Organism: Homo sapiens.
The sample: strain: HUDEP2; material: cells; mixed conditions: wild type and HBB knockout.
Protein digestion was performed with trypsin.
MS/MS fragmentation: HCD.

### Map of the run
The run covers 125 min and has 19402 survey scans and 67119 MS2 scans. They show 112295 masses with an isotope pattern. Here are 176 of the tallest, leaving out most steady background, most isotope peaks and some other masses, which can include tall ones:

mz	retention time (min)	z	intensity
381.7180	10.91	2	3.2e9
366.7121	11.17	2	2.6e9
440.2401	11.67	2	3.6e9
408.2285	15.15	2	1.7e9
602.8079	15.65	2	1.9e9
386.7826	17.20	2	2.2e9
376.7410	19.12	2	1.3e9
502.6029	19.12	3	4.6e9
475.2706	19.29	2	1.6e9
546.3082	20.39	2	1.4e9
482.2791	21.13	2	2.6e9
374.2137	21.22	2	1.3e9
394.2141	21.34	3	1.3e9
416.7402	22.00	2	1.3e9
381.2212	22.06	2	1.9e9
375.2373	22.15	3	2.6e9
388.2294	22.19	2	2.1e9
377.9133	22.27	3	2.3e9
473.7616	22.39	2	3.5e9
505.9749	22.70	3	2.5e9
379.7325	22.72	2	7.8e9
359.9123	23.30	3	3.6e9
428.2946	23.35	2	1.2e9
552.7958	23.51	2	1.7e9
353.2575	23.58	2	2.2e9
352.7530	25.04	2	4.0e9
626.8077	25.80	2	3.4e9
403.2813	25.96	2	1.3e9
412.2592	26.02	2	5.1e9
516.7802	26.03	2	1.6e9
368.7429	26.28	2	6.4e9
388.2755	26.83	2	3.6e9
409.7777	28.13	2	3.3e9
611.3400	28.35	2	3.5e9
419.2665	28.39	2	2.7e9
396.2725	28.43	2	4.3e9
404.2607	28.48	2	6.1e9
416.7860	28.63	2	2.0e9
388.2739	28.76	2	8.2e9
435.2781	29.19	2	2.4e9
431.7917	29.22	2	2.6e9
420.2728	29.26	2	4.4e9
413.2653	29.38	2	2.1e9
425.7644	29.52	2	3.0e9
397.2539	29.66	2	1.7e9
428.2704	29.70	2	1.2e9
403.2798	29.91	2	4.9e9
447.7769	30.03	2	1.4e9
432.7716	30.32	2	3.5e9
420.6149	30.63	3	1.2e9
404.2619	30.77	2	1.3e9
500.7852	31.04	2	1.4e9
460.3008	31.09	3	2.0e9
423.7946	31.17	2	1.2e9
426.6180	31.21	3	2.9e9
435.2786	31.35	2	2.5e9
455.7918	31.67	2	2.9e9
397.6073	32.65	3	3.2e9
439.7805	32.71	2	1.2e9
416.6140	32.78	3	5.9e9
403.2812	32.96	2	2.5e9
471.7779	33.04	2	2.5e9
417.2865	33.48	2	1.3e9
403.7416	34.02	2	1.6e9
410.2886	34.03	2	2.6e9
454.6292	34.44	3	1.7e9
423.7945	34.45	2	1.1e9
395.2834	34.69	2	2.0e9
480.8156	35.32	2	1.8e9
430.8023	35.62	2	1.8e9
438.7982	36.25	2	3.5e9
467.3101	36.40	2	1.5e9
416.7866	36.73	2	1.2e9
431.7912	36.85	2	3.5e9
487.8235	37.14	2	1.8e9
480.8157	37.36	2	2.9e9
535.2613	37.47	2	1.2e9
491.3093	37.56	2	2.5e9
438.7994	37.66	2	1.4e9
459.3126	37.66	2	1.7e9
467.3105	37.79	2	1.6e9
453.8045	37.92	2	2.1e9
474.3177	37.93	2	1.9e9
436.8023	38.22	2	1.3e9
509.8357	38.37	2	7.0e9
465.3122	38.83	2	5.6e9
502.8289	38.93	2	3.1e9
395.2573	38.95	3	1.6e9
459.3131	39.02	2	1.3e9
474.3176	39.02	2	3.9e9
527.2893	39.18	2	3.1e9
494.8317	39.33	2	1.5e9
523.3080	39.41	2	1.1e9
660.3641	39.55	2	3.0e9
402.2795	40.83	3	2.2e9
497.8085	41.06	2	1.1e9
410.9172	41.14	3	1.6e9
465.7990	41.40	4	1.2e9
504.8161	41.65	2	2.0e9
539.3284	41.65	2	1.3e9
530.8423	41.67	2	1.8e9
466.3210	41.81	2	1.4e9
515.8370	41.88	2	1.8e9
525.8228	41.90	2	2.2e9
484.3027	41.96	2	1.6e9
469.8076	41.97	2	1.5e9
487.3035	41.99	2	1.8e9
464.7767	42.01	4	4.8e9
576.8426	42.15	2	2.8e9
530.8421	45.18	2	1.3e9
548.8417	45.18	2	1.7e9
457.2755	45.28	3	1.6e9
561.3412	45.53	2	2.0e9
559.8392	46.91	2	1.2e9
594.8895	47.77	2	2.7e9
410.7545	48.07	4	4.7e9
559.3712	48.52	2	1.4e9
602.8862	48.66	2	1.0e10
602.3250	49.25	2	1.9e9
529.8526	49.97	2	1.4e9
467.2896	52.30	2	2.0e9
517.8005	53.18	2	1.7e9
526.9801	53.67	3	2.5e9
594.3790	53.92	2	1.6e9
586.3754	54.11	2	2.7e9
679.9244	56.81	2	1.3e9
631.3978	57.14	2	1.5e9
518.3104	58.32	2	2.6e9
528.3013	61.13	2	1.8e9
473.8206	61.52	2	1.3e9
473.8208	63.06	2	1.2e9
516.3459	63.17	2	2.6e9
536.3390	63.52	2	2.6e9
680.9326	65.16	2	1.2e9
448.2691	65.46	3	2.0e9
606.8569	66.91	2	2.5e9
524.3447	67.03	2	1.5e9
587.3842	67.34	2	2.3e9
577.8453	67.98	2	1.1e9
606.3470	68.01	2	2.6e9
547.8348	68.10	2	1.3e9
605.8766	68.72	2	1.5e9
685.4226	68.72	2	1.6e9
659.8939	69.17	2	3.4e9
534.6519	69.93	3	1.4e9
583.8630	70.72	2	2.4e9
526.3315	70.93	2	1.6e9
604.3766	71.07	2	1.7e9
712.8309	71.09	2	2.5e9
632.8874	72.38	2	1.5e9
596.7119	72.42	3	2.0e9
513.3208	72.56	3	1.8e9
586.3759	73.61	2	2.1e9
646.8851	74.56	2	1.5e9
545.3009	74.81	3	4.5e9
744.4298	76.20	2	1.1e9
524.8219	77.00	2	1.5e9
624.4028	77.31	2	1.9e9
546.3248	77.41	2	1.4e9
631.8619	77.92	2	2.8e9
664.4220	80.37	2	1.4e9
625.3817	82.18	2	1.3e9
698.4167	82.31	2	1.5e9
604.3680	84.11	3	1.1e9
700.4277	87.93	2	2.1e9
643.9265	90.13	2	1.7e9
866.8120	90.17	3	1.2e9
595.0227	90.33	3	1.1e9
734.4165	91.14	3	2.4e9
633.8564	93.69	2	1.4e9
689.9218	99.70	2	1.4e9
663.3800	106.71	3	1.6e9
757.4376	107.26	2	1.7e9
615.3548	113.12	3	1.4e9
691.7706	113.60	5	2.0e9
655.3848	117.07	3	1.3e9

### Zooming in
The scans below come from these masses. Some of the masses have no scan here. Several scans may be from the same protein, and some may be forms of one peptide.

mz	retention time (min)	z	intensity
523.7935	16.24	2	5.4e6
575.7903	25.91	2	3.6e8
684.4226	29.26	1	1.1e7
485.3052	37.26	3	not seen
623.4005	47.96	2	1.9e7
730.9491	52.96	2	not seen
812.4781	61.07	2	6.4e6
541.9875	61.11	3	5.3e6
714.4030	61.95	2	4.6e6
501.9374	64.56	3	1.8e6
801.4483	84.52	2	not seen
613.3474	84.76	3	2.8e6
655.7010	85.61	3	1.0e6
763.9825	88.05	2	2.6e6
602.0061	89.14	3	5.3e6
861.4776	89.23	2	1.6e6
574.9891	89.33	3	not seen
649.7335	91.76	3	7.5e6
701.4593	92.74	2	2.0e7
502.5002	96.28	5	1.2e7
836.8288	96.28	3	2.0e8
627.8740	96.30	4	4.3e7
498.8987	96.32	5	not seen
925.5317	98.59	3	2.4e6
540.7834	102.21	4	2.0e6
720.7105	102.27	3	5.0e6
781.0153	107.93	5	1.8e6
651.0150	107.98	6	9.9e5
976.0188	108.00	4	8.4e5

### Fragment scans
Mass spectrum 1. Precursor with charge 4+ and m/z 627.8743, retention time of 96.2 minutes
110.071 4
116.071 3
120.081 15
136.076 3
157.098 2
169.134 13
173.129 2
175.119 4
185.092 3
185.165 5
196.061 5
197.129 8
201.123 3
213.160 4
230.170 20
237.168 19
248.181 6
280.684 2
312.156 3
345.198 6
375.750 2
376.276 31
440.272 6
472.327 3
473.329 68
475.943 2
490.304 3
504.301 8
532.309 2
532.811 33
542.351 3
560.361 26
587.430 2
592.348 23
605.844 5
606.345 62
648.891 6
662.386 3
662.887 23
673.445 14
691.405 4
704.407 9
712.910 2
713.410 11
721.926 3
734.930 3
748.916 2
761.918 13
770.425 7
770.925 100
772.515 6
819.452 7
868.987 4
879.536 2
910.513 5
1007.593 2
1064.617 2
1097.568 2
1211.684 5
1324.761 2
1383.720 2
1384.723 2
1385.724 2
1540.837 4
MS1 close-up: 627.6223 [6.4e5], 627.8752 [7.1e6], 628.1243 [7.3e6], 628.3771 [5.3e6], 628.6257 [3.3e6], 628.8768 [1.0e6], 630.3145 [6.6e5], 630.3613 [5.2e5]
Ion assignments:
m/z 120.08: Imm-F
m/z 136.08: Imm-Y
m/z 157.10: int(SP-28)
m/z 169.13: int(PV-28)
m/z 173.13: int(LS-28)
m/z 185.09: int(SP)
m/z 185.17: int(VL-28)
m/z 197.13: int(PV)
m/z 201.12: int(LS)
m/z 213.16: int(VL)
m/z 230.17: intact tag
m/z 237.17: y2^2+
m/z 280.68: y3^2+
m/z 312.16: int(DPV)
m/z 375.75: b2^2+
m/z 376.28: y1
m/z 440.27: b3^2+
m/z 473.33: y2
m/z 504.30: b4^2+
m/z 532.81: b5^2+
m/z 542.35: y3-18
m/z 560.36: y3
m/z 587.43: b1
m/z 606.35: b6^2+
m/z 662.89: b7^2+
m/z 673.45: y4
m/z 704.41: b8-18^2+
m/z 713.41: b8^2+
m/z 761.92: b9-18^2+
m/z 770.93: b9^2+
m/z 772.52: y5
m/z 819.45: b10^2+
m/z 868.99: b11^2+
m/z 879.54: b3
m/z 1007.59: b4
m/z 1064.62: b5
m/z 1211.68: b6
m/z 1324.76: b7
m/z 1540.84: b9
Candidate sequences:
- (tmt)-K(tmt)YEQGFITDPVVLSPK(tmt) (99%)

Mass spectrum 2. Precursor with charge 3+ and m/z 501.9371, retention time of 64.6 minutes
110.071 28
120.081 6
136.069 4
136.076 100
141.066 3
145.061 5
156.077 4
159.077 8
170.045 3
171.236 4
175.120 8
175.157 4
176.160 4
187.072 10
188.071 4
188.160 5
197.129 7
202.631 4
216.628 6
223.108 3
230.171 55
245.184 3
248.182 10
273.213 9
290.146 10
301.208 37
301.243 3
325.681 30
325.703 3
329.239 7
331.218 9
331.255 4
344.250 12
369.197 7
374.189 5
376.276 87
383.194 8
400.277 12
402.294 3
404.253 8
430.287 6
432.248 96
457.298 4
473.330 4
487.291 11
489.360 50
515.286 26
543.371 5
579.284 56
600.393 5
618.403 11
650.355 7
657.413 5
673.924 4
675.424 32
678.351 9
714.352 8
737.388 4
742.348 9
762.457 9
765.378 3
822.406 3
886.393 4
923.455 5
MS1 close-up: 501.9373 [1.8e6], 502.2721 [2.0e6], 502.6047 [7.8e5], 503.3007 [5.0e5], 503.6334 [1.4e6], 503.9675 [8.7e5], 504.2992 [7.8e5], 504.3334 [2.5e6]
Ion assignments:
m/z 136.08: Imm-Y
m/z 145.06: int(SG)
m/z 159.08: int(GE-28)
m/z 187.07: int(GE)
m/z 230.17: intact tag
m/z 245.18: y2^2+
m/z 273.21: a1
m/z 301.21: b1
m/z 376.28: y1
m/z 404.25: a2
m/z 432.25: b2
m/z 489.36: y2
m/z 515.29: b3-64
m/z 579.28: b3
m/z 600.39: y3-18
m/z 618.40: y3
m/z 657.41: y4-18
m/z 675.42: y4
m/z 678.35: b4-64
m/z 714.35: a4
m/z 742.35: b4
m/z 762.46: y5
m/z 765.38: b5-64
m/z 822.41: b6-64
m/z 886.39: b6
Candidate sequences:
- (tmt)-AMM(ox)YSGELK(tmt) (99%)

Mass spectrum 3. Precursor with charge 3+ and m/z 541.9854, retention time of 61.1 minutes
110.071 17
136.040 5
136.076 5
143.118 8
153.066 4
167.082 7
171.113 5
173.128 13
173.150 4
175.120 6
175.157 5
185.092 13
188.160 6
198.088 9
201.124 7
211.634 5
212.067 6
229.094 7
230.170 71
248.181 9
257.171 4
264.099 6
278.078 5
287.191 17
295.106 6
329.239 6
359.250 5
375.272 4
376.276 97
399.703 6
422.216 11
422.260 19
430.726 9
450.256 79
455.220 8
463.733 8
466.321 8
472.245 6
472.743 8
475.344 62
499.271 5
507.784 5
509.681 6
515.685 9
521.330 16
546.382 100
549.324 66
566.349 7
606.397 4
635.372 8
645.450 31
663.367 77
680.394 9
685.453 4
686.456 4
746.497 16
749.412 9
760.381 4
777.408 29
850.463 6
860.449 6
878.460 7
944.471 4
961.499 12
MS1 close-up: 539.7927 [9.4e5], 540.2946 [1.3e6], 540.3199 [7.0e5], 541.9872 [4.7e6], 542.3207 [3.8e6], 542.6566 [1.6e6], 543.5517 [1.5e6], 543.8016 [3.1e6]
Ion assignments:
m/z 136.08: Imm-Y
m/z 143.12: int(VA-28)
m/z 171.11: int(VA)
m/z 173.13: int(TV-28)
m/z 201.12: int(TV)
m/z 229.09: int(NN)
m/z 230.17: intact tag
m/z 287.19: b1
m/z 359.25: y1-17
m/z 376.28: y1
m/z 422.26: a2
m/z 450.26: b2
m/z 475.34: y2
m/z 521.33: a3
m/z 546.38: y3
m/z 549.32: b3
m/z 635.37: a4
m/z 645.45: y4
m/z 663.37: b4
m/z 746.50: y5
m/z 749.41: a5
m/z 760.38: b5-17
m/z 777.41: b5
m/z 850.46: a6
m/z 860.45: b6-18
m/z 878.46: b6
m/z 961.50: b7-18
Candidate sequences:
- (tmt)-GYVNNTTVAVK(tmt) (99%)

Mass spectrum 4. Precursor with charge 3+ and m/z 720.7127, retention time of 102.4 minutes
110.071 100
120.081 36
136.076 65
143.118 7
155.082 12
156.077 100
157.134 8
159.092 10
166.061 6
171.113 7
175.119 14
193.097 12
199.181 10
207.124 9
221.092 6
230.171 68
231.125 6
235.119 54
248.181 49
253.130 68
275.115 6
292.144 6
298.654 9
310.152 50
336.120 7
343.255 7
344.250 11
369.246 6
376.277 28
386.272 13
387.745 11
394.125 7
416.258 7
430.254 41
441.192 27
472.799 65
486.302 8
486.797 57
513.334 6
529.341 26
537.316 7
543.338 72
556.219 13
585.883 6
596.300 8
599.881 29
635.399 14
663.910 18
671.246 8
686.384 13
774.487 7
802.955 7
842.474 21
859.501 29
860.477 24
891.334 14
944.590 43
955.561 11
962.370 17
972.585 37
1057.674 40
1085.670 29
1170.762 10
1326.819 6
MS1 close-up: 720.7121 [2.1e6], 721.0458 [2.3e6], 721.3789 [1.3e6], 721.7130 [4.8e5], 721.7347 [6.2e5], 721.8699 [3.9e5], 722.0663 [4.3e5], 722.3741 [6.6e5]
Ion assignments:
m/z 110.07: Imm-H
m/z 136.08: Imm-Y
m/z 143.12: int(GL-28)
m/z 155.08: int(GP)
m/z 156.08: y1
m/z 171.11: int(GL)
m/z 193.10: int(YG-28)
m/z 221.09: int(YG)
m/z 230.17: intact tag
m/z 235.12: y2-18
m/z 253.13: y2
m/z 292.14: y3-18
m/z 310.15: y3
m/z 336.12: int(GYD)
m/z 386.27: b1
m/z 394.13: int(YDD)
m/z 430.25: b6^2+
m/z 441.19: y4
m/z 486.80: b7^2+
m/z 543.34: b8^2+
m/z 556.22: y5
m/z 599.88: b9^2+
m/z 635.40: b10^2+
m/z 663.91: b11^2+
m/z 671.25: y6
m/z 686.38: b4-17
m/z 802.96: b13^2+
m/z 842.47: b6-17
m/z 859.50: b6
m/z 891.33: y8
m/z 944.59: a7
m/z 955.56: b7-17
m/z 962.37: y9
m/z 972.59: b7
m/z 1057.67: a8
m/z 1085.67: b8
m/z 1326.82: b11
Candidate sequences:
- (tmt)-RPYGVGLLIAGYDDMGPH (99%)

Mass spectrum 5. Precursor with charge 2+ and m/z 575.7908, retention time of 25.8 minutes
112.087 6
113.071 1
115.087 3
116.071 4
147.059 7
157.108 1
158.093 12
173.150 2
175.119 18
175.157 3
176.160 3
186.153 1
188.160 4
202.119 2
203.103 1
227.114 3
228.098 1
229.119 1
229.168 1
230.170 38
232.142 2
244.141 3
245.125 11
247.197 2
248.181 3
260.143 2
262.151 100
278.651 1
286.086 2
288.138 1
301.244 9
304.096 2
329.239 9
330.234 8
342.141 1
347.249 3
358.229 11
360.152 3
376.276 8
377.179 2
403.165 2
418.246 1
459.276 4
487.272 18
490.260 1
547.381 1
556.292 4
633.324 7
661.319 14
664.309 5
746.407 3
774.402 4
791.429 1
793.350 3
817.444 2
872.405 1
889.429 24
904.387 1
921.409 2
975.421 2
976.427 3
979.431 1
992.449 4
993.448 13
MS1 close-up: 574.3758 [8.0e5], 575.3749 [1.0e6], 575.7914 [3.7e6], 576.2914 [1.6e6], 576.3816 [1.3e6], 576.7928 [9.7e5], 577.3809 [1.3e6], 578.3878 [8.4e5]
Ion assignments:
m/z 112.09: Imm-R-17
m/z 157.11: y1-18
m/z 158.09: y1-17
m/z 175.12: y1
m/z 229.12: int(LD)
m/z 230.17: intact tag
m/z 244.14: y2-18
m/z 245.13: y2-17
m/z 260.14: int(C[+71.0371]L-28)
m/z 262.15: y2
m/z 286.09: int(EC[+71.0371]-18)
m/z 288.14: int(C[+71.0371]L)
m/z 304.10: int(EC[+71.0371])
m/z 330.23: a1
m/z 358.23: b1
m/z 360.15: y3-17
m/z 377.18: y3
m/z 403.17: int(C[+71.0371]LD)
m/z 459.28: a2
m/z 487.27: b2
m/z 490.26: y4
m/z 633.32: a3
m/z 661.32: b3
m/z 664.31: y5
m/z 746.41: a4
m/z 774.40: b4
m/z 793.35: y6
m/z 872.41: b5-17
m/z 889.43: b5
Candidate sequences:
- [+229.1629]-QEC[+71.0371]LDSR (90%)

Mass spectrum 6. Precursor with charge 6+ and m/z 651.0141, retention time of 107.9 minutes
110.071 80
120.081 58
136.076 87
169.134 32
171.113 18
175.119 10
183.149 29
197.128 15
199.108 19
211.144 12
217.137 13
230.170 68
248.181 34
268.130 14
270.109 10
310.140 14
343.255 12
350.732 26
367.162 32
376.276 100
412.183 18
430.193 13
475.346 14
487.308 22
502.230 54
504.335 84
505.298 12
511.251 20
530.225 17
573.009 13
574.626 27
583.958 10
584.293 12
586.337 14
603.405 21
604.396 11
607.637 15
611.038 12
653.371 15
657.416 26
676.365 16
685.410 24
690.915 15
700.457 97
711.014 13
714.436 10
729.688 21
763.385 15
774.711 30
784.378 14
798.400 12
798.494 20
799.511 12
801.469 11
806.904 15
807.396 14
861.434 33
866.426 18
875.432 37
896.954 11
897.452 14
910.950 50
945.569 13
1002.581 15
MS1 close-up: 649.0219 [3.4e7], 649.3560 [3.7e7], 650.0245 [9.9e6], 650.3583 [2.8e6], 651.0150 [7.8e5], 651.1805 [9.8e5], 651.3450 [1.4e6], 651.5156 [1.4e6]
Ion assignments:
m/z 110.07: Imm-H
m/z 120.08: Imm-F
m/z 136.08: Imm-Y
m/z 169.13: int(VP-28)
m/z 171.11: int(PT-28)
m/z 183.15: int(PI-28)
m/z 197.13: int(VP)
m/z 199.11: int(PT)
m/z 211.14: int(PI)
m/z 230.17: intact tag
m/z 270.11: int(PDG)
m/z 310.14: int(PPD)
m/z 343.26: b1
m/z 350.73: y4^2+
m/z 367.16: int(PPDG)
m/z 376.28: y1
m/z 430.19: int(PTSGS)
m/z 487.31: y2-17
m/z 504.34: y2
m/z 530.23: int(PPDGY)
m/z 583.96: b13^3+
m/z 584.29: b13^3+ 13C
m/z 586.34: b3
m/z 603.41: y3
m/z 607.64: b14^3+
m/z 657.42: a4
m/z 676.37: b10^2+
m/z 685.41: b4
m/z 700.46: y4
m/z 729.69: b18^3+
m/z 763.39: b11^2+
m/z 798.49: b5
m/z 806.90: b12^2+
m/z 866.43: b13-18^2+
m/z 875.43: b13^2+
m/z 910.95: b14^2+
m/z 945.57: b6
m/z 1002.58: b7
Candidate sequences:
- [+229.1629]-LENVLFGPHDC[+71.0371]SHAPPDGYPIIPTSGSVPVQK[+229.1629] (90%)

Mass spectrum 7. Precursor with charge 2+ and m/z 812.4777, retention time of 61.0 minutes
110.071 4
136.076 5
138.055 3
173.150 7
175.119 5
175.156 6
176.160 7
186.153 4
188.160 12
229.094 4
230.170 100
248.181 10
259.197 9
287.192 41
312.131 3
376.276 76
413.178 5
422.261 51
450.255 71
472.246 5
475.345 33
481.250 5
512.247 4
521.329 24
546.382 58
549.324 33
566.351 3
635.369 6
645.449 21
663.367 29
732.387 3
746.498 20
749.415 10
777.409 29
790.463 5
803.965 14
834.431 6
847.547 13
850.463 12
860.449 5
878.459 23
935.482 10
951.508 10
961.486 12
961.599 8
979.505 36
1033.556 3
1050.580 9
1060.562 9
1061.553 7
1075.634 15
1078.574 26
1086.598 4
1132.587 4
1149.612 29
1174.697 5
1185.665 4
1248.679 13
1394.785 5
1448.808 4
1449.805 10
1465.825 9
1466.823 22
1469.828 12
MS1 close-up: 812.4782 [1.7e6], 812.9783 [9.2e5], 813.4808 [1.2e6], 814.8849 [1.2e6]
Same neutral mass as scan 3, at another charge and at about the same time. The peaks in common include scan 3's b4, b5, b6, y1, y2, y3, y4 and y5.
Ion assignments:
m/z 136.08: Imm-Y
m/z 229.09: int(NN)
m/z 230.17: intact tag
m/z 259.20: a1
m/z 287.19: b1
m/z 376.28: y1
m/z 422.26: a2
m/z 450.26: b2
m/z 475.35: y2
m/z 521.33: a3
m/z 546.38: y3
m/z 549.32: b3
m/z 635.37: a4
m/z 645.45: y4
m/z 663.37: b4
m/z 746.50: y5
m/z 749.42: a5
m/z 777.41: b5
m/z 803.97: precursor-17^2+
m/z 847.55: y6
m/z 850.46: a6
m/z 860.45: b6-18
m/z 878.46: b6
m/z 951.51: a7
m/z 979.51: b7
m/z 1050.58: a8
m/z 1060.56: b8-18
m/z 1061.55: b8-17
m/z 1075.63: y8
m/z 1078.57: b8
m/z 1132.59: b9-17
m/z 1149.61: b9
m/z 1174.70: y9
m/z 1248.68: b10
Candidate sequences:
- (tmt)-GYVNNTTVAVK(tmt) (99%)

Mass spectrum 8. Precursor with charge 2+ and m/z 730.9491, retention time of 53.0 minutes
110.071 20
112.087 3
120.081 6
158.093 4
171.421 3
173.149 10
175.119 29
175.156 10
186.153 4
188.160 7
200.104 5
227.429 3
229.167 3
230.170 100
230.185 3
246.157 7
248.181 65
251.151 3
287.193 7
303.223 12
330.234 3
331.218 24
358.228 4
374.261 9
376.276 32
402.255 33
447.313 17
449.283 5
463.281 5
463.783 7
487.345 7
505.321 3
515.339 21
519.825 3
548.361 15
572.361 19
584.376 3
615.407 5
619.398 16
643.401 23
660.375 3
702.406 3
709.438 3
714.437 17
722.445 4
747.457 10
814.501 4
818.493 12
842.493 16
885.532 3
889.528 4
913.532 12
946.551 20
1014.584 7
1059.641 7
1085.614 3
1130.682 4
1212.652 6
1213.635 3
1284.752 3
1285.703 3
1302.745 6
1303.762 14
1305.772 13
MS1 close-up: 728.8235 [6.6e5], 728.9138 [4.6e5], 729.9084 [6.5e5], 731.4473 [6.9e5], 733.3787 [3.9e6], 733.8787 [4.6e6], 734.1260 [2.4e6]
Ion assignments:
m/z 200.10: int(AQ)
m/z 230.17: intact tag
m/z 303.22: a1
m/z 331.22: b1
m/z 374.26: a2
m/z 376.28: y1
m/z 402.26: b2
m/z 447.31: y2
m/z 487.35: a3
m/z 515.34: b3
m/z 548.36: y3
m/z 572.36: b4
m/z 615.41: a5
m/z 619.40: y4
m/z 643.40: b5
m/z 714.44: b6
m/z 747.46: y5
m/z 814.50: a7
m/z 818.49: y6
m/z 842.49: b7
m/z 885.53: a8
m/z 889.53: y7
m/z 913.53: b8
m/z 946.55: y8
m/z 1014.58: b9
m/z 1059.64: y9
m/z 1085.61: b10
m/z 1130.68: y10
Candidate sequences:
- (tmt)-TALGAAQATAK(tmt) (99%)

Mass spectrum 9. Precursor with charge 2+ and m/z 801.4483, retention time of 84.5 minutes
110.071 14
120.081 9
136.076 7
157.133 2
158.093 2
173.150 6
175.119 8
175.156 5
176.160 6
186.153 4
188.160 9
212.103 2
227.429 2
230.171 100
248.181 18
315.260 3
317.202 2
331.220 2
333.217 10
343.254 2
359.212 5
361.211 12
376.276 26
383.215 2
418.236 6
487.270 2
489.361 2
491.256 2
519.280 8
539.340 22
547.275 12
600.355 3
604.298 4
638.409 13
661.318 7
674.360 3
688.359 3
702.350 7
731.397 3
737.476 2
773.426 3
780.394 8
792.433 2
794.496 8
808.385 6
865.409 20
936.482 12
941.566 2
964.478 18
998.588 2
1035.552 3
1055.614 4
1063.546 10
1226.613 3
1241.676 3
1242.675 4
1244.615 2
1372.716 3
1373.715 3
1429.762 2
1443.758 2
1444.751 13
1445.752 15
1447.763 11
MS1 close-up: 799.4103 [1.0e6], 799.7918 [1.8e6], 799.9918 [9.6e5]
Ion assignments:
m/z 120.08: Imm-F
m/z 136.08: Imm-Y
m/z 230.17: intact tag
m/z 333.22: a1
m/z 361.21: b1
m/z 376.28: y1
m/z 418.24: b2
m/z 519.28: a3
m/z 539.34: y2
m/z 547.28: b3
m/z 604.30: b4
m/z 638.41: y3
m/z 661.32: b5
m/z 737.48: y4
m/z 780.39: a6
m/z 792.43: precursor-18^2+
m/z 794.50: y5
m/z 808.39: b6
m/z 865.41: b7
m/z 936.48: a8
m/z 941.57: y6
m/z 964.48: b8
m/z 998.59: y7
m/z 1035.55: a9
m/z 1055.61: y8
m/z 1063.55: b9
m/z 1226.61: b10
m/z 1241.68: y10
m/z 1242.68: y10 13C
Candidate sequences:
- (tmt)-MGEGGFGVVYK(tmt) (90%)

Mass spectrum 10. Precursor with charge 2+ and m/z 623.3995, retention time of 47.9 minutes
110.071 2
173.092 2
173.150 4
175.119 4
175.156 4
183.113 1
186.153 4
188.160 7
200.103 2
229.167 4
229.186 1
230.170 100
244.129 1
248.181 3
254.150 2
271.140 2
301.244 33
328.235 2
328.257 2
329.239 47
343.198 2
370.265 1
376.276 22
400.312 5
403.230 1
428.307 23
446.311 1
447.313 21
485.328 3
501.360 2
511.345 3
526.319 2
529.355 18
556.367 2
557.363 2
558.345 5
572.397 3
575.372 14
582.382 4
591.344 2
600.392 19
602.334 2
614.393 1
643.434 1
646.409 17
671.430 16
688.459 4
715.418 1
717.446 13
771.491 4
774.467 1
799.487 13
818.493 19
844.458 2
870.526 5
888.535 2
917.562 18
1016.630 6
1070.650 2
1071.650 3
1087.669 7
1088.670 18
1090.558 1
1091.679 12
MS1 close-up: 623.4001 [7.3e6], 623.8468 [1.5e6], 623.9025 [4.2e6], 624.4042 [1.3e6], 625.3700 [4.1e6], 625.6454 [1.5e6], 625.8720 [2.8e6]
Ion assignments:
m/z 173.09: int(TA)
m/z 200.10: int(AQ)
m/z 230.17: intact tag
m/z 244.13: int(TAA)
m/z 271.14: int(AAQ)
m/z 301.24: a1
m/z 329.24: b1
m/z 343.20: int(VTAA)
m/z 376.28: y1
m/z 400.31: a2
m/z 428.31: b2
m/z 447.31: y2
m/z 501.36: a3
m/z 511.35: b3-18
m/z 529.36: b3
m/z 557.36: y3-18
m/z 558.35: y3-17
m/z 572.40: a4
m/z 575.37: y3
m/z 582.38: b4-18
m/z 600.39: b4
m/z 614.39: precursor-18^2+
m/z 643.43: a5
m/z 646.41: y4
m/z 671.43: b5
m/z 717.45: y5
m/z 771.49: a6
m/z 799.49: b6
m/z 818.49: y6
m/z 870.53: b7
m/z 917.56: y7
Candidate sequences:
- (tmt)-VVTAAQAK(tmt) (99%)

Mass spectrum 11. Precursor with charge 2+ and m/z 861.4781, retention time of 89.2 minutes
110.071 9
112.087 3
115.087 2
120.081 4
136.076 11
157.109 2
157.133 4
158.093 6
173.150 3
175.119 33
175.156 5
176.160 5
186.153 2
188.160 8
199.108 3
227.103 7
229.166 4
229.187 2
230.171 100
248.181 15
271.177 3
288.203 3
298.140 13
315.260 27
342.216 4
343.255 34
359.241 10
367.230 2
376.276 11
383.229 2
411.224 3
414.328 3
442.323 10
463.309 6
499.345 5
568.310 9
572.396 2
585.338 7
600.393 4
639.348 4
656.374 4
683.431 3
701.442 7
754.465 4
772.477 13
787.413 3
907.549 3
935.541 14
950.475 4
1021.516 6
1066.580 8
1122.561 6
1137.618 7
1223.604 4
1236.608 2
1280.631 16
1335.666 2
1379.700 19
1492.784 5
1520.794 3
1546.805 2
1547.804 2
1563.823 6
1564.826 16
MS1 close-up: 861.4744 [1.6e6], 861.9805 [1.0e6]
Ion assignments:
m/z 112.09: Imm-R-17
m/z 136.08: Imm-Y
m/z 157.11: y1-18
m/z 158.09: y1-17
m/z 175.12: y1
m/z 199.11: int(PE-28)
m/z 227.10: int(PE)
m/z 230.17: intact tag
m/z 271.18: y2-17
m/z 288.20: y2
m/z 298.14: int(APE)
m/z 315.26: a1
m/z 342.22: y3-17
m/z 343.26: b1
m/z 359.24: y3
m/z 411.22: int(PEAL)
m/z 414.33: a2
m/z 442.32: b2
m/z 499.35: b3
m/z 568.31: y5-17
m/z 572.40: a4
m/z 585.34: y5
m/z 600.39: b4
m/z 639.35: y6-17
m/z 656.37: y6
m/z 683.43: b5-18
m/z 701.44: b5
m/z 754.47: b6-18
m/z 772.48: b6
m/z 787.41: y7
m/z 907.55: a7
m/z 935.54: b7
m/z 950.48: y8
m/z 1021.52: y9
m/z 1066.58: b8
m/z 1122.56: y10
m/z 1137.62: b9
m/z 1223.60: y11
m/z 1280.63: y12
m/z 1379.70: y13
Candidate sequences:
- (tmt)-IVGTTAYMAPEALR (99%)

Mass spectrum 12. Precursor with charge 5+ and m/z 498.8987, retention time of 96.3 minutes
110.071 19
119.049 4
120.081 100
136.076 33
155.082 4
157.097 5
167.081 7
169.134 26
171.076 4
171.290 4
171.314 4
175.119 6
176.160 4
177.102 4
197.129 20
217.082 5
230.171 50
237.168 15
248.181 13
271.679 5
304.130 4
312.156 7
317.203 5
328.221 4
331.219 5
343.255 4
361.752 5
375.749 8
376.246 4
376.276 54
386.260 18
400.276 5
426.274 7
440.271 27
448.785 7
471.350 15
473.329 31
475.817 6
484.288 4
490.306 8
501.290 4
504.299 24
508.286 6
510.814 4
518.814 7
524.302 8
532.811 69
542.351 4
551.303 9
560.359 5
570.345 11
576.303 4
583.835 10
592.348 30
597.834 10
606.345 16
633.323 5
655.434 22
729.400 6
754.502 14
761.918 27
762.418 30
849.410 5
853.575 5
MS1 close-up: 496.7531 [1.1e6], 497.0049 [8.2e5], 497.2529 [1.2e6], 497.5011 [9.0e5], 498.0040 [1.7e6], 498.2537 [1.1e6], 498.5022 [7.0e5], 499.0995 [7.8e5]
Against scan 1, the neutral mass is about 18.01 Da lighter. Recurring here: scan 1's b2^2+, b3^2+, b4^2+, b5^2+, b6^2+, y1, y2 and y2^2+. Shifted by that mass, divided by the ion's charge: scan 1's y3 to 542.35, y3^2+ to 271.68, y4 to 655.43, y5 to 754.50.
Ion assignments:
m/z 120.08: Imm-F
m/z 136.08: Imm-Y
m/z 167.08: int(S(-h2o)P)
m/z 169.13: int(PV-28)
m/z 197.13: int(PV)
m/z 217.08: int(TD)
m/z 230.17: intact tag
m/z 237.17: y2^2+
m/z 271.68: y3^2+
m/z 312.16: int(DPV)
m/z 328.22: y4^2+
m/z 375.75: b2^2+
m/z 376.28: y1
m/z 440.27: b3^2+
m/z 473.33: y2
m/z 475.82: y7^2+
m/z 504.30: b4^2+
m/z 524.30: b5-17^2+
m/z 532.81: b5^2+
m/z 542.35: y3
m/z 597.83: b6-17^2+
m/z 606.35: b6^2+
m/z 655.43: y4
m/z 754.50: y5
m/z 761.92: b9-18^2+
m/z 762.42: b9-17^2+
m/z 853.58: y6
Candidate sequences:
- (tmt)-K(tmt)YEQGFITDPVVLS(-h2o)PK(tmt) (90%)

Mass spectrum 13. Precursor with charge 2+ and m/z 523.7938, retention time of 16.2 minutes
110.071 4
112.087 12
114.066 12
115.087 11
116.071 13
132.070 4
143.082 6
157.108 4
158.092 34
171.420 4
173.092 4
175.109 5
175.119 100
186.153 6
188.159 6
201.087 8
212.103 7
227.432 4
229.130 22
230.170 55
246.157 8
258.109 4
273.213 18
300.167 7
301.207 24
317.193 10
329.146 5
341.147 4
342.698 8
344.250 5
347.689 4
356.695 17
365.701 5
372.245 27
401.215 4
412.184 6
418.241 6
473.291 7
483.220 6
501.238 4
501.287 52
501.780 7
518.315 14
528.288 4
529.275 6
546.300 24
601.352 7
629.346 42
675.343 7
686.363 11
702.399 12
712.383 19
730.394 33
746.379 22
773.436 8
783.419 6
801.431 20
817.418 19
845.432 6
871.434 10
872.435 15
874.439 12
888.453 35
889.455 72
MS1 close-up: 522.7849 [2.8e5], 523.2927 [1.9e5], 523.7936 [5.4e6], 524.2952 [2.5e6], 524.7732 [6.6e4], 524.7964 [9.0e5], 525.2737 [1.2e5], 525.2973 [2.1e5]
Ion assignments:
m/z 112.09: Imm-R-17
m/z 115.09: int(AA-28)
m/z 143.08: int(AA)
m/z 157.11: y1-18
m/z 158.09: y1-17
m/z 173.09: int(TA)
m/z 175.12: y1
m/z 201.09: int(AE)
m/z 229.13: y2-17
m/z 230.17: intact tag
m/z 246.16: y2
m/z 258.11: int(EQ)
m/z 273.21: a1
m/z 300.17: y3-17
m/z 301.21: b1
m/z 317.19: y3
m/z 329.15: int(AEQ)
m/z 344.25: a2
m/z 372.25: b2
m/z 401.22: y4-17
m/z 418.24: y4
m/z 473.29: a3
m/z 501.29: b3
m/z 528.29: y5-18
m/z 529.28: y5-17
m/z 546.30: y5
m/z 601.35: a4
m/z 629.35: b4
m/z 675.34: y6
m/z 702.40: a5
m/z 712.38: b5-18
m/z 730.39: b5
m/z 746.38: y7
m/z 773.44: a6
m/z 783.42: b6-18
m/z 801.43: b6
Candidate sequences:
- (tmt)-AAEQTAAR (99%)

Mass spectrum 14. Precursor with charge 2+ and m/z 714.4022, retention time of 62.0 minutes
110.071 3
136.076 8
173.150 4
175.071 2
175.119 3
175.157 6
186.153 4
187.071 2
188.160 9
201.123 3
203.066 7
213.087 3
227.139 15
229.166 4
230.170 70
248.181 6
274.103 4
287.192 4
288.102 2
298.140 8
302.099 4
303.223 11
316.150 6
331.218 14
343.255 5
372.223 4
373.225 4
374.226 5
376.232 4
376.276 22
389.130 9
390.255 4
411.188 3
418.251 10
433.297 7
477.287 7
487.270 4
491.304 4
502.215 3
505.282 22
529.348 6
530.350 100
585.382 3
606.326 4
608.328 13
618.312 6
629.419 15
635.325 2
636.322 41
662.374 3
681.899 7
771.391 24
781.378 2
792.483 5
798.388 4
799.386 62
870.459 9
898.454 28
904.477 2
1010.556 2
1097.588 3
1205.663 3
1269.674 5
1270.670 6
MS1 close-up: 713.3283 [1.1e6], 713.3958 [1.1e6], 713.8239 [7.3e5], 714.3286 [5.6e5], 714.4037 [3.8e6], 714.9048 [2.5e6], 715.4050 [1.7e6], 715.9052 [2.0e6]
Ion assignments:
m/z 136.08: Imm-Y
m/z 175.07: int(SS)
m/z 230.17: intact tag
m/z 303.22: a1
m/z 331.22: b1
m/z 376.28: y1
m/z 390.26: a2
m/z 418.25: b2
m/z 433.30: y2
m/z 477.29: a3
m/z 487.27: b3-18
m/z 505.28: b3
m/z 530.35: y3
m/z 608.33: a4
m/z 618.31: b4-18
m/z 629.42: y4
m/z 636.32: b4
m/z 771.39: a5
m/z 781.38: b5-18
m/z 792.48: y5
m/z 799.39: b5
m/z 870.46: a6
m/z 898.45: b6
m/z 1010.56: y7
m/z 1097.59: y8
Candidate sequences:
- (tmt)-TSSMYVPGK(tmt) (99%)

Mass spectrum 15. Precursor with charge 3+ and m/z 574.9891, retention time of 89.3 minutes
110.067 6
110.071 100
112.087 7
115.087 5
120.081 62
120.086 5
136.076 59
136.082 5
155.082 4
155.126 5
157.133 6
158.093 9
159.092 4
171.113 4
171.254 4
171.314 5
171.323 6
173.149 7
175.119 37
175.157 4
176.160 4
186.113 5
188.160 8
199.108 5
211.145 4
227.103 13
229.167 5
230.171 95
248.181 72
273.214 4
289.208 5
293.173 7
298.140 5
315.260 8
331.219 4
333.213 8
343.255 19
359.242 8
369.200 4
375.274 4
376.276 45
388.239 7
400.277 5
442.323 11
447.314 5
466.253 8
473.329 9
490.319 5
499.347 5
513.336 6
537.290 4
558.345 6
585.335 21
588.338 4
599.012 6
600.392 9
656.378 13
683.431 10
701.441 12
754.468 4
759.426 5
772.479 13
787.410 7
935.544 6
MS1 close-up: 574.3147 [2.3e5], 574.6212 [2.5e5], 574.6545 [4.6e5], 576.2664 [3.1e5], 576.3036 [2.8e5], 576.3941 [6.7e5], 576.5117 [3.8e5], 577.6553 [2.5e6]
Ion assignments:
m/z 112.09: Imm-R-17
m/z 136.08: Imm-Y
m/z 158.09: y1-17
m/z 175.12: y1
m/z 230.17: intact tag
m/z 293.17: y5^2+
m/z 298.14: int(APE)
m/z 315.26: a1
m/z 343.26: b1
m/z 359.24: y3
m/z 442.32: b2
m/z 499.35: b3
m/z 585.34: y5
m/z 600.39: b4
m/z 656.38: y6
m/z 683.43: b5-18
m/z 701.44: b5
m/z 754.47: b6-18
m/z 772.48: b6
m/z 787.41: y7
m/z 935.54: b7
Candidate sequences:
- (tmt)-IVGTTAYMAPEALR isolated at M+1 (99%)

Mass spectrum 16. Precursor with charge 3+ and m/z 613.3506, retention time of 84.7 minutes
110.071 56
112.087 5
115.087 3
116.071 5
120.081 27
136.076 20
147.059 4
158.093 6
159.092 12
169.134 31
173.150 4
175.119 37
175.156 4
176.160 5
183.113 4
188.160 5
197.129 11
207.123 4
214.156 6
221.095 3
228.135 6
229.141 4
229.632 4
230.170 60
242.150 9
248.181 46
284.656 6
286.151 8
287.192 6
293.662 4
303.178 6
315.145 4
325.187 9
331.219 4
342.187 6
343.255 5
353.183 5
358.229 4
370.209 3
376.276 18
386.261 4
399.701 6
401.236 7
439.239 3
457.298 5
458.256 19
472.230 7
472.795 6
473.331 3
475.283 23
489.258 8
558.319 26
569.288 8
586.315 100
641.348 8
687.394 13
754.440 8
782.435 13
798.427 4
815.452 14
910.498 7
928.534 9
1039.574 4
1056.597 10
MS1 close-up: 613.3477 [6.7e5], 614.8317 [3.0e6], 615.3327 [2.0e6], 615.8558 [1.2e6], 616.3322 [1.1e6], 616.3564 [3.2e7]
Ion assignments:
m/z 112.09: Imm-R-17
m/z 158.09: y1-17
m/z 159.09: Imm-W
m/z 175.12: y1
m/z 230.17: intact tag
m/z 286.15: y2-17
m/z 287.19: b1
m/z 303.18: y2
m/z 325.19: int(QPV)
m/z 370.21: int(QLQ)
m/z 401.24: b2
m/z 458.26: b3
m/z 472.23: y3-17
m/z 489.26: y3
m/z 558.32: a4
m/z 569.29: b4-17
m/z 586.32: b4
m/z 687.39: y5
m/z 754.44: a6
m/z 782.44: b6
m/z 798.43: y6-17
m/z 815.45: y6
m/z 910.50: b7
m/z 928.53: y7
m/z 1039.57: y8-17
m/z 1056.60: y8
Candidate sequences:
- (tmt)-GNGQPVQLQVVWQR (90%)

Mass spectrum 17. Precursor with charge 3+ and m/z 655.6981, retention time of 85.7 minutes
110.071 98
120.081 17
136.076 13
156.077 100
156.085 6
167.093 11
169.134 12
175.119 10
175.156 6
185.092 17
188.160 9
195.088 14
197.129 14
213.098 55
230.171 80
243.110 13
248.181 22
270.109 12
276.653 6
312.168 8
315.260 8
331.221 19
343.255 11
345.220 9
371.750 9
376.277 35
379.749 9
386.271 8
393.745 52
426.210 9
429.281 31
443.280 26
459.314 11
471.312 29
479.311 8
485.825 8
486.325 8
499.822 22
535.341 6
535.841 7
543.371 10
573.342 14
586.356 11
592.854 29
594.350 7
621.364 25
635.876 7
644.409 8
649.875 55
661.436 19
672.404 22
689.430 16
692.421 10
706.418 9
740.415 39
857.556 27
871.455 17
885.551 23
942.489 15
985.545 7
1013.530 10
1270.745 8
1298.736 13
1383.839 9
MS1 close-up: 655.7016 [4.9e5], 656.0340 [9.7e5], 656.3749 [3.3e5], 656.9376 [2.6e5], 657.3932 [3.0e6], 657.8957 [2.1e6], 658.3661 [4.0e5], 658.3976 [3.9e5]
Ion assignments:
m/z 110.07: Imm-H
m/z 120.08: Imm-F
m/z 156.08: y1
m/z 169.13: int(VP-28)
m/z 195.09: y2-18
m/z 197.13: int(VP)
m/z 213.10: y2
m/z 230.17: intact tag
m/z 243.11: int(QN)
m/z 312.17: y3
m/z 345.22: b4^2+
m/z 386.27: b1
m/z 393.75: b5^2+
m/z 426.21: y4
m/z 443.28: b6^2+
m/z 499.82: b7^2+
m/z 535.34: b8^2+
m/z 535.84: b8^2+ 13C
m/z 592.85: b9^2+
m/z 621.36: b10^2+
m/z 649.88: b11^2+
m/z 661.44: a4
m/z 672.40: b4-17
m/z 689.43: b4
m/z 706.42: b12^2+
m/z 857.56: a6
m/z 885.55: b6
m/z 1270.75: a11
m/z 1298.74: b11
Candidate sequences:
- (tmt)-RFGVPVIADGGIQNVGH (99%)

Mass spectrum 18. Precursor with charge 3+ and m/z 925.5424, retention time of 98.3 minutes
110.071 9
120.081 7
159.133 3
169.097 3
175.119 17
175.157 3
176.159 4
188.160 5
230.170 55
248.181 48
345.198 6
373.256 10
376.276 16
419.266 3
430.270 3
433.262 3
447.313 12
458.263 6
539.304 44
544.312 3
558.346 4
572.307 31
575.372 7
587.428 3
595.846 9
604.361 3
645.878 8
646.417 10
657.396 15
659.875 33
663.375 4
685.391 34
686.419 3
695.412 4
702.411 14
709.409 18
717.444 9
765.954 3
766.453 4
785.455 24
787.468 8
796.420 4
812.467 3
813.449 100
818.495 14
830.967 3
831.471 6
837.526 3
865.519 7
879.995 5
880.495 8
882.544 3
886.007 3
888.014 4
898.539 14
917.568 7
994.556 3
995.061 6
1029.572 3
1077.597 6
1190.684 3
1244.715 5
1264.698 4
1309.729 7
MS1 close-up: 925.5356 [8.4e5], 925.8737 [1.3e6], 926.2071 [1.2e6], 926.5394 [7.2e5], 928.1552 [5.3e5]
Against scan 10, this peptide measures about 1528.82 Da heavier. Shared peaks include that scan's y1, y2, y3, y5, y6 and y7.
Ion assignments:
m/z 230.17: intact tag
m/z 345.20: b1
m/z 376.28: y1
m/z 433.26: b3^2+
m/z 447.31: y2
m/z 539.30: b5^2+
m/z 558.35: y3-17
m/z 575.37: y3
m/z 595.85: b6^2+
m/z 659.88: b7^2+
m/z 709.41: b8^2+
m/z 717.44: y5
m/z 765.95: b9^2+
m/z 766.45: b9^2+ 13C
m/z 785.46: b10-18^2+
m/z 818.50: y6
m/z 837.53: a3
m/z 865.52: b3
m/z 880.00: b12^2+
m/z 880.50: b12^2+ 13C
m/z 917.57: y7
m/z 1077.60: b5
m/z 1190.68: b6
m/z 1244.72: y11
Candidate sequences:
- (tmt)-DK(tmt)YPN(deam)LQVIGGNVVTAAQAK(tmt) (98%)

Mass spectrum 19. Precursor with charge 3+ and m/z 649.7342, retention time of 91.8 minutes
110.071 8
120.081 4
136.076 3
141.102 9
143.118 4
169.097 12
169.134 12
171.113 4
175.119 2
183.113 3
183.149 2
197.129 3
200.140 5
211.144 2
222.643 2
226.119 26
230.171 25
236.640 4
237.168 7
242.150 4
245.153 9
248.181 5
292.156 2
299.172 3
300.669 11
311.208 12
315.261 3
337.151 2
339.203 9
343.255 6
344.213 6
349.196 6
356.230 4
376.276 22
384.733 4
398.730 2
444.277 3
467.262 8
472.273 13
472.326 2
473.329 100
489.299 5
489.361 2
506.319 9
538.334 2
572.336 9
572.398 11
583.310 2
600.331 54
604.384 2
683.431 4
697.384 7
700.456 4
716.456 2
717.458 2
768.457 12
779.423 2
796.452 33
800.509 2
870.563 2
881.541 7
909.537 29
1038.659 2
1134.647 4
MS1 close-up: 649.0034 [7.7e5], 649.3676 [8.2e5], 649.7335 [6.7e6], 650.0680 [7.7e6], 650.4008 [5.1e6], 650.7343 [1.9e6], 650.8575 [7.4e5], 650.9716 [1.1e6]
Ion assignments:
m/z 141.10: int(PA-28)
m/z 143.12: int(GL-28)
m/z 169.10: int(PA)
m/z 169.13: int(PV-28)
m/z 171.11: int(GL)
m/z 183.15: int(LP-28)
m/z 197.13: int(PV)
m/z 211.14: int(LP)
m/z 226.12: int(QP)
m/z 230.17: intact tag
m/z 237.17: y2^2+
m/z 242.15: int(LQ)
m/z 299.17: int(GLQ)
m/z 339.20: int(LPAG)
m/z 344.21: b1
m/z 376.28: y1
m/z 444.28: a2
m/z 467.26: int(PAGLQ)
m/z 472.27: b2
m/z 473.33: y2
m/z 572.34: a3
m/z 572.40: y3
m/z 583.31: b3-17
m/z 600.33: b3
m/z 683.43: y4-17
m/z 697.38: b4
m/z 700.46: y4
m/z 768.46: a5
m/z 779.42: b5-17
m/z 796.45: b5
m/z 870.56: y6
m/z 881.54: a6
m/z 909.54: b6
m/z 1038.66: y8
m/z 1134.65: b9
Candidate sequences:
- (tmt)-NQQPVLPAGLQVPK(tmt) (99%)

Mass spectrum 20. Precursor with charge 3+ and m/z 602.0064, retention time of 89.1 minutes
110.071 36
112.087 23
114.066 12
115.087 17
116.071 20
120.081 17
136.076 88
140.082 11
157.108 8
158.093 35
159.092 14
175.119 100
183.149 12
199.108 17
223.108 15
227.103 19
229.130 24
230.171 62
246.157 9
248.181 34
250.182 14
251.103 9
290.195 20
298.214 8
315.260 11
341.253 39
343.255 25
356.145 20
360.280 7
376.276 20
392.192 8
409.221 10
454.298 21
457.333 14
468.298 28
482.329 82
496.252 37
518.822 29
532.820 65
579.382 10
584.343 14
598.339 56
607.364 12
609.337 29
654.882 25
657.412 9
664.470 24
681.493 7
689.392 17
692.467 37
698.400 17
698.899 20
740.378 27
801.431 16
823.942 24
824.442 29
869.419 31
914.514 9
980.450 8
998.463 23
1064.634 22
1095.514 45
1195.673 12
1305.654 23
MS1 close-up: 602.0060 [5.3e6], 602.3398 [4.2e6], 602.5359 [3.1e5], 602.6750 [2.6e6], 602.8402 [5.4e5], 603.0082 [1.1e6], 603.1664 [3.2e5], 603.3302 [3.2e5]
Ion assignments:
m/z 112.09: Imm-R-17
m/z 136.08: Imm-Y
m/z 157.11: y1-18
m/z 158.09: y1-17
m/z 175.12: y1
m/z 199.11: int(PE-28)
m/z 223.11: int(SY-28)
m/z 227.10: int(PE)
m/z 229.13: y2-17
m/z 230.17: intact tag
m/z 246.16: y2
m/z 250.18: b2^2+
m/z 251.10: int(SY)
m/z 290.20: b3-17^2+
m/z 315.26: a1
m/z 343.26: b1
m/z 356.15: int(PEE)
m/z 392.19: y3-17
m/z 409.22: y3
m/z 468.30: b6^2+
m/z 482.33: b2-17
m/z 496.25: y4
m/z 532.82: b7^2+
m/z 579.38: b3-17
m/z 598.34: b8^2+
m/z 609.34: y5
m/z 654.88: b9^2+
m/z 689.39: b10-18^2+
m/z 692.47: b4-17
m/z 698.40: b10^2+
m/z 698.90: b10^2+ 13C
m/z 740.38: y6
m/z 869.42: y7
m/z 980.45: y8-18
m/z 998.46: y8
m/z 1064.63: b7
m/z 1095.51: y9
m/z 1195.67: b8
m/z 1305.65: y11
Candidate sequences:
- (tmt)-IRPLPEEMLSYAR (99%)

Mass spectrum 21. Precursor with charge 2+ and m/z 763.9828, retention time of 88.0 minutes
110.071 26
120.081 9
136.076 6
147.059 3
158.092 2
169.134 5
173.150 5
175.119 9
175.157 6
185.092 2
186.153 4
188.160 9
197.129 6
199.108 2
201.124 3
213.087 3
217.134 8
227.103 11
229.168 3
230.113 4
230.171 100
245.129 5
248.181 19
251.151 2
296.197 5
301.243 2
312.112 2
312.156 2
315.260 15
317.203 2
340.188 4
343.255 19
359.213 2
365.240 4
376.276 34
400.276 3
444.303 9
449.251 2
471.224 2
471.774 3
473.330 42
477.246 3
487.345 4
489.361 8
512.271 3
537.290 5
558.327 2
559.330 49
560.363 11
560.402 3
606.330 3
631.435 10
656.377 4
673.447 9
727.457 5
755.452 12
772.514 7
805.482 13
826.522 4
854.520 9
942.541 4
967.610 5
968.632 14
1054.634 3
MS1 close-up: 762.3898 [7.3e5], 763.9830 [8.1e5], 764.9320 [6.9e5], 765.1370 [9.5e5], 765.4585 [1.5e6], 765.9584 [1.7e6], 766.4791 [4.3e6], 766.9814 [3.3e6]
Against scan 1, the neutral mass is about 981.52 Da lighter. Shared peaks include scan 1's y1, y2, y3, y4 and y5. Shifted by that mass: that scan's b9 to 559.33 (b3 here).
Ion assignments:
m/z 169.13: int(PV-28)
m/z 185.09: int(SP)
m/z 197.13: int(PV)
m/z 201.12: int(LS)
m/z 213.09: int(DP)
m/z 230.17: intact tag
m/z 296.20: int(PVV)
m/z 312.16: int(DPV)
m/z 315.26: a1
m/z 343.26: b1
m/z 376.28: y1
m/z 444.30: b2
m/z 473.33: y2
m/z 559.33: b3
m/z 560.36: y3
m/z 656.38: b4
m/z 673.45: y4
m/z 727.46: a5
m/z 755.45: b5
m/z 772.51: y5
m/z 826.52: a6
m/z 854.52: b6
m/z 967.61: b7
m/z 968.63: y7
m/z 1054.63: b8
Candidate sequences:
- (tmt)-ITDPVVLSPK(tmt) (99%)

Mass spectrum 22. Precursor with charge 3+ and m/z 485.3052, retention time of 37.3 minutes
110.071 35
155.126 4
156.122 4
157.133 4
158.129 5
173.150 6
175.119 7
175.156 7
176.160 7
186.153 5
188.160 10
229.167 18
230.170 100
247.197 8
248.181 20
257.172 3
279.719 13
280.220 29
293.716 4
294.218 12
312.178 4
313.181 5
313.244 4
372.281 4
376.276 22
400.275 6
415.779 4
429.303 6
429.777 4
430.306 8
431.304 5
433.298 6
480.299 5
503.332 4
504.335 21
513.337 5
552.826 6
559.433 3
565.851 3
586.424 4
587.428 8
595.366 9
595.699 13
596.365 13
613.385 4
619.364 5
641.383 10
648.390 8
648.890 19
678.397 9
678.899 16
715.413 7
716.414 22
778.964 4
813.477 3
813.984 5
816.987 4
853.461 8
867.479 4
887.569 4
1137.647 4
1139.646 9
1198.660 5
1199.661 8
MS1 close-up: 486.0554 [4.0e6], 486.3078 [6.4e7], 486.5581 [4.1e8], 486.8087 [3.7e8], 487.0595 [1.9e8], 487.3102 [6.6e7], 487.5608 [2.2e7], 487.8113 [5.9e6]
Ion assignments:
m/z 230.17: intact tag
m/z 294.22: b1^2+
m/z 376.28: y1
m/z 429.78: b4^2+
m/z 433.30: y2
m/z 559.43: a1
m/z 587.43: b1
m/z 596.37: y3
m/z 867.48: y6
Candidate sequences:
- (tmt)-K(tmt)AAEYGK(tmt) (90%)

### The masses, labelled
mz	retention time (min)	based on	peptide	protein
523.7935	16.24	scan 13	(tmt)-AAEQTAAR	EXOSC10
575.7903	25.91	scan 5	[+229.1629]-QEC[+71.0371]LDSR	PSMA1
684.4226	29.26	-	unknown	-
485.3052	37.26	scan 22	(tmt)-K(tmt)AAEYGK(tmt)	EXOSC10
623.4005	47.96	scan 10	(tmt)-VVTAAQAK(tmt)	IMPDH2 (or a close relative)
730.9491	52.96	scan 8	(tmt)-TALGAAQATAK(tmt)	PFDN5
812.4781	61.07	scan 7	(tmt)-GYVNNTTVAVK(tmt)	IRAK4
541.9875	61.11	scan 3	(tmt)-GYVNNTTVAVK(tmt)	IRAK4
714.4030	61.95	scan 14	(tmt)-TSSMYVPGK(tmt)	PFDN5
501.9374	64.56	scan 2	(tmt)-AMM(ox)YSGELK(tmt)	IMPDH2
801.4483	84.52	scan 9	(tmt)-MGEGGFGVVYK(tmt)	IRAK4
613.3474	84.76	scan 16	(tmt)-GNGQPVQLQVVWQR	EXOSC10
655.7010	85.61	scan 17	(tmt)-RFGVPVIADGGIQNVGH	IMPDH2
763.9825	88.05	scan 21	(tmt)-ITDPVVLSPK(tmt)	IMPDH2
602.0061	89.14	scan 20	(tmt)-IRPLPEEMLSYAR	EXOSC10
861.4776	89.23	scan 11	(tmt)-IVGTTAYMAPEALR	IRAK4
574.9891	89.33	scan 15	(tmt)-IVGTTAYMAPEALR isolated at M+1	IRAK4
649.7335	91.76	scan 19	(tmt)-NQQPVLPAGLQVPK(tmt)	EXOSC10
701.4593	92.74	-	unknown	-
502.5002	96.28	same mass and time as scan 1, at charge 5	(tmt)-K(tmt)YEQGFITDPVVLSPK(tmt)	IMPDH2
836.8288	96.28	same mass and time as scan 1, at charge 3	(tmt)-K(tmt)YEQGFITDPVVLSPK(tmt)	IMPDH2
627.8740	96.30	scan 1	(tmt)-K(tmt)YEQGFITDPVVLSPK(tmt)	IMPDH2
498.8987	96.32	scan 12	(tmt)-K(tmt)YEQGFITDPVVLS(-h2o)PK(tmt)	IMPDH2
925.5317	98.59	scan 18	(tmt)-DK(tmt)YPN(deam)LQVIGGNVVTAAQAK(tmt)	IMPDH2
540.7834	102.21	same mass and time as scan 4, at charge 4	(tmt)-RPYGVGLLIAGYDDMGPH	PSMA1
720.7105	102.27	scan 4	(tmt)-RPYGVGLLIAGYDDMGPH	PSMA1
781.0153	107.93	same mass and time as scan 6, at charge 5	[+229.1629]-LENVLFGPHDC[+71.0371]SHAPPDGYPIIPTSGSVPVQK[+229.1629]	EXOSC10
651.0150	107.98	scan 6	[+229.1629]-LENVLFGPHDC[+71.0371]SHAPPDGYPIIPTSGSVPVQK[+229.1629]	EXOSC10
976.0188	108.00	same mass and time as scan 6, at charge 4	[+229.1629]-LENVLFGPHDC[+71.0371]SHAPPDGYPIIPTSGSVPVQK[+229.1629]	EXOSC10

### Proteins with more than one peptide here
- Scans 1, 2, 10, 12, 17, 18 and 21: 6 peptides of Inosine-5'-monophosphate dehydrogenase 2 (IMPDH2, P12268). These scans cover residues 109-124, 292-311, 356-372 and 481-489 of its 514 residues. 1 of the peptides could also come from a close relative.
- Scans 3, 7, 9, 11 and 15: 3 peptides of Interleukin-1 receptor-associated kinase 4 (IRAK4, Q9NWZ3). These scans cover residues 192-213 and 348-361 of its 460 residues.
- Scans 4 and 5: 2 peptides of Proteasome subunit alpha type-1 (PSMA1, P25786). These scans cover residues 90-96 and 126-143 of its 263 residues.
- Scans 6, 13, 16, 19, 20 and 22: 6 peptides of Exosome complex component 10 (EXOSC10, Q01780). These scans cover residues 137-150, 159-165, 426-438, 459-472, 602-633 and 743-750 of its 885 residues.
- Scans 8 and 14: 2 peptides of Prefoldin subunit 5 (PFDN5, Q99471). These scans cover residues 67-75 and 143-153 of its 154 residues.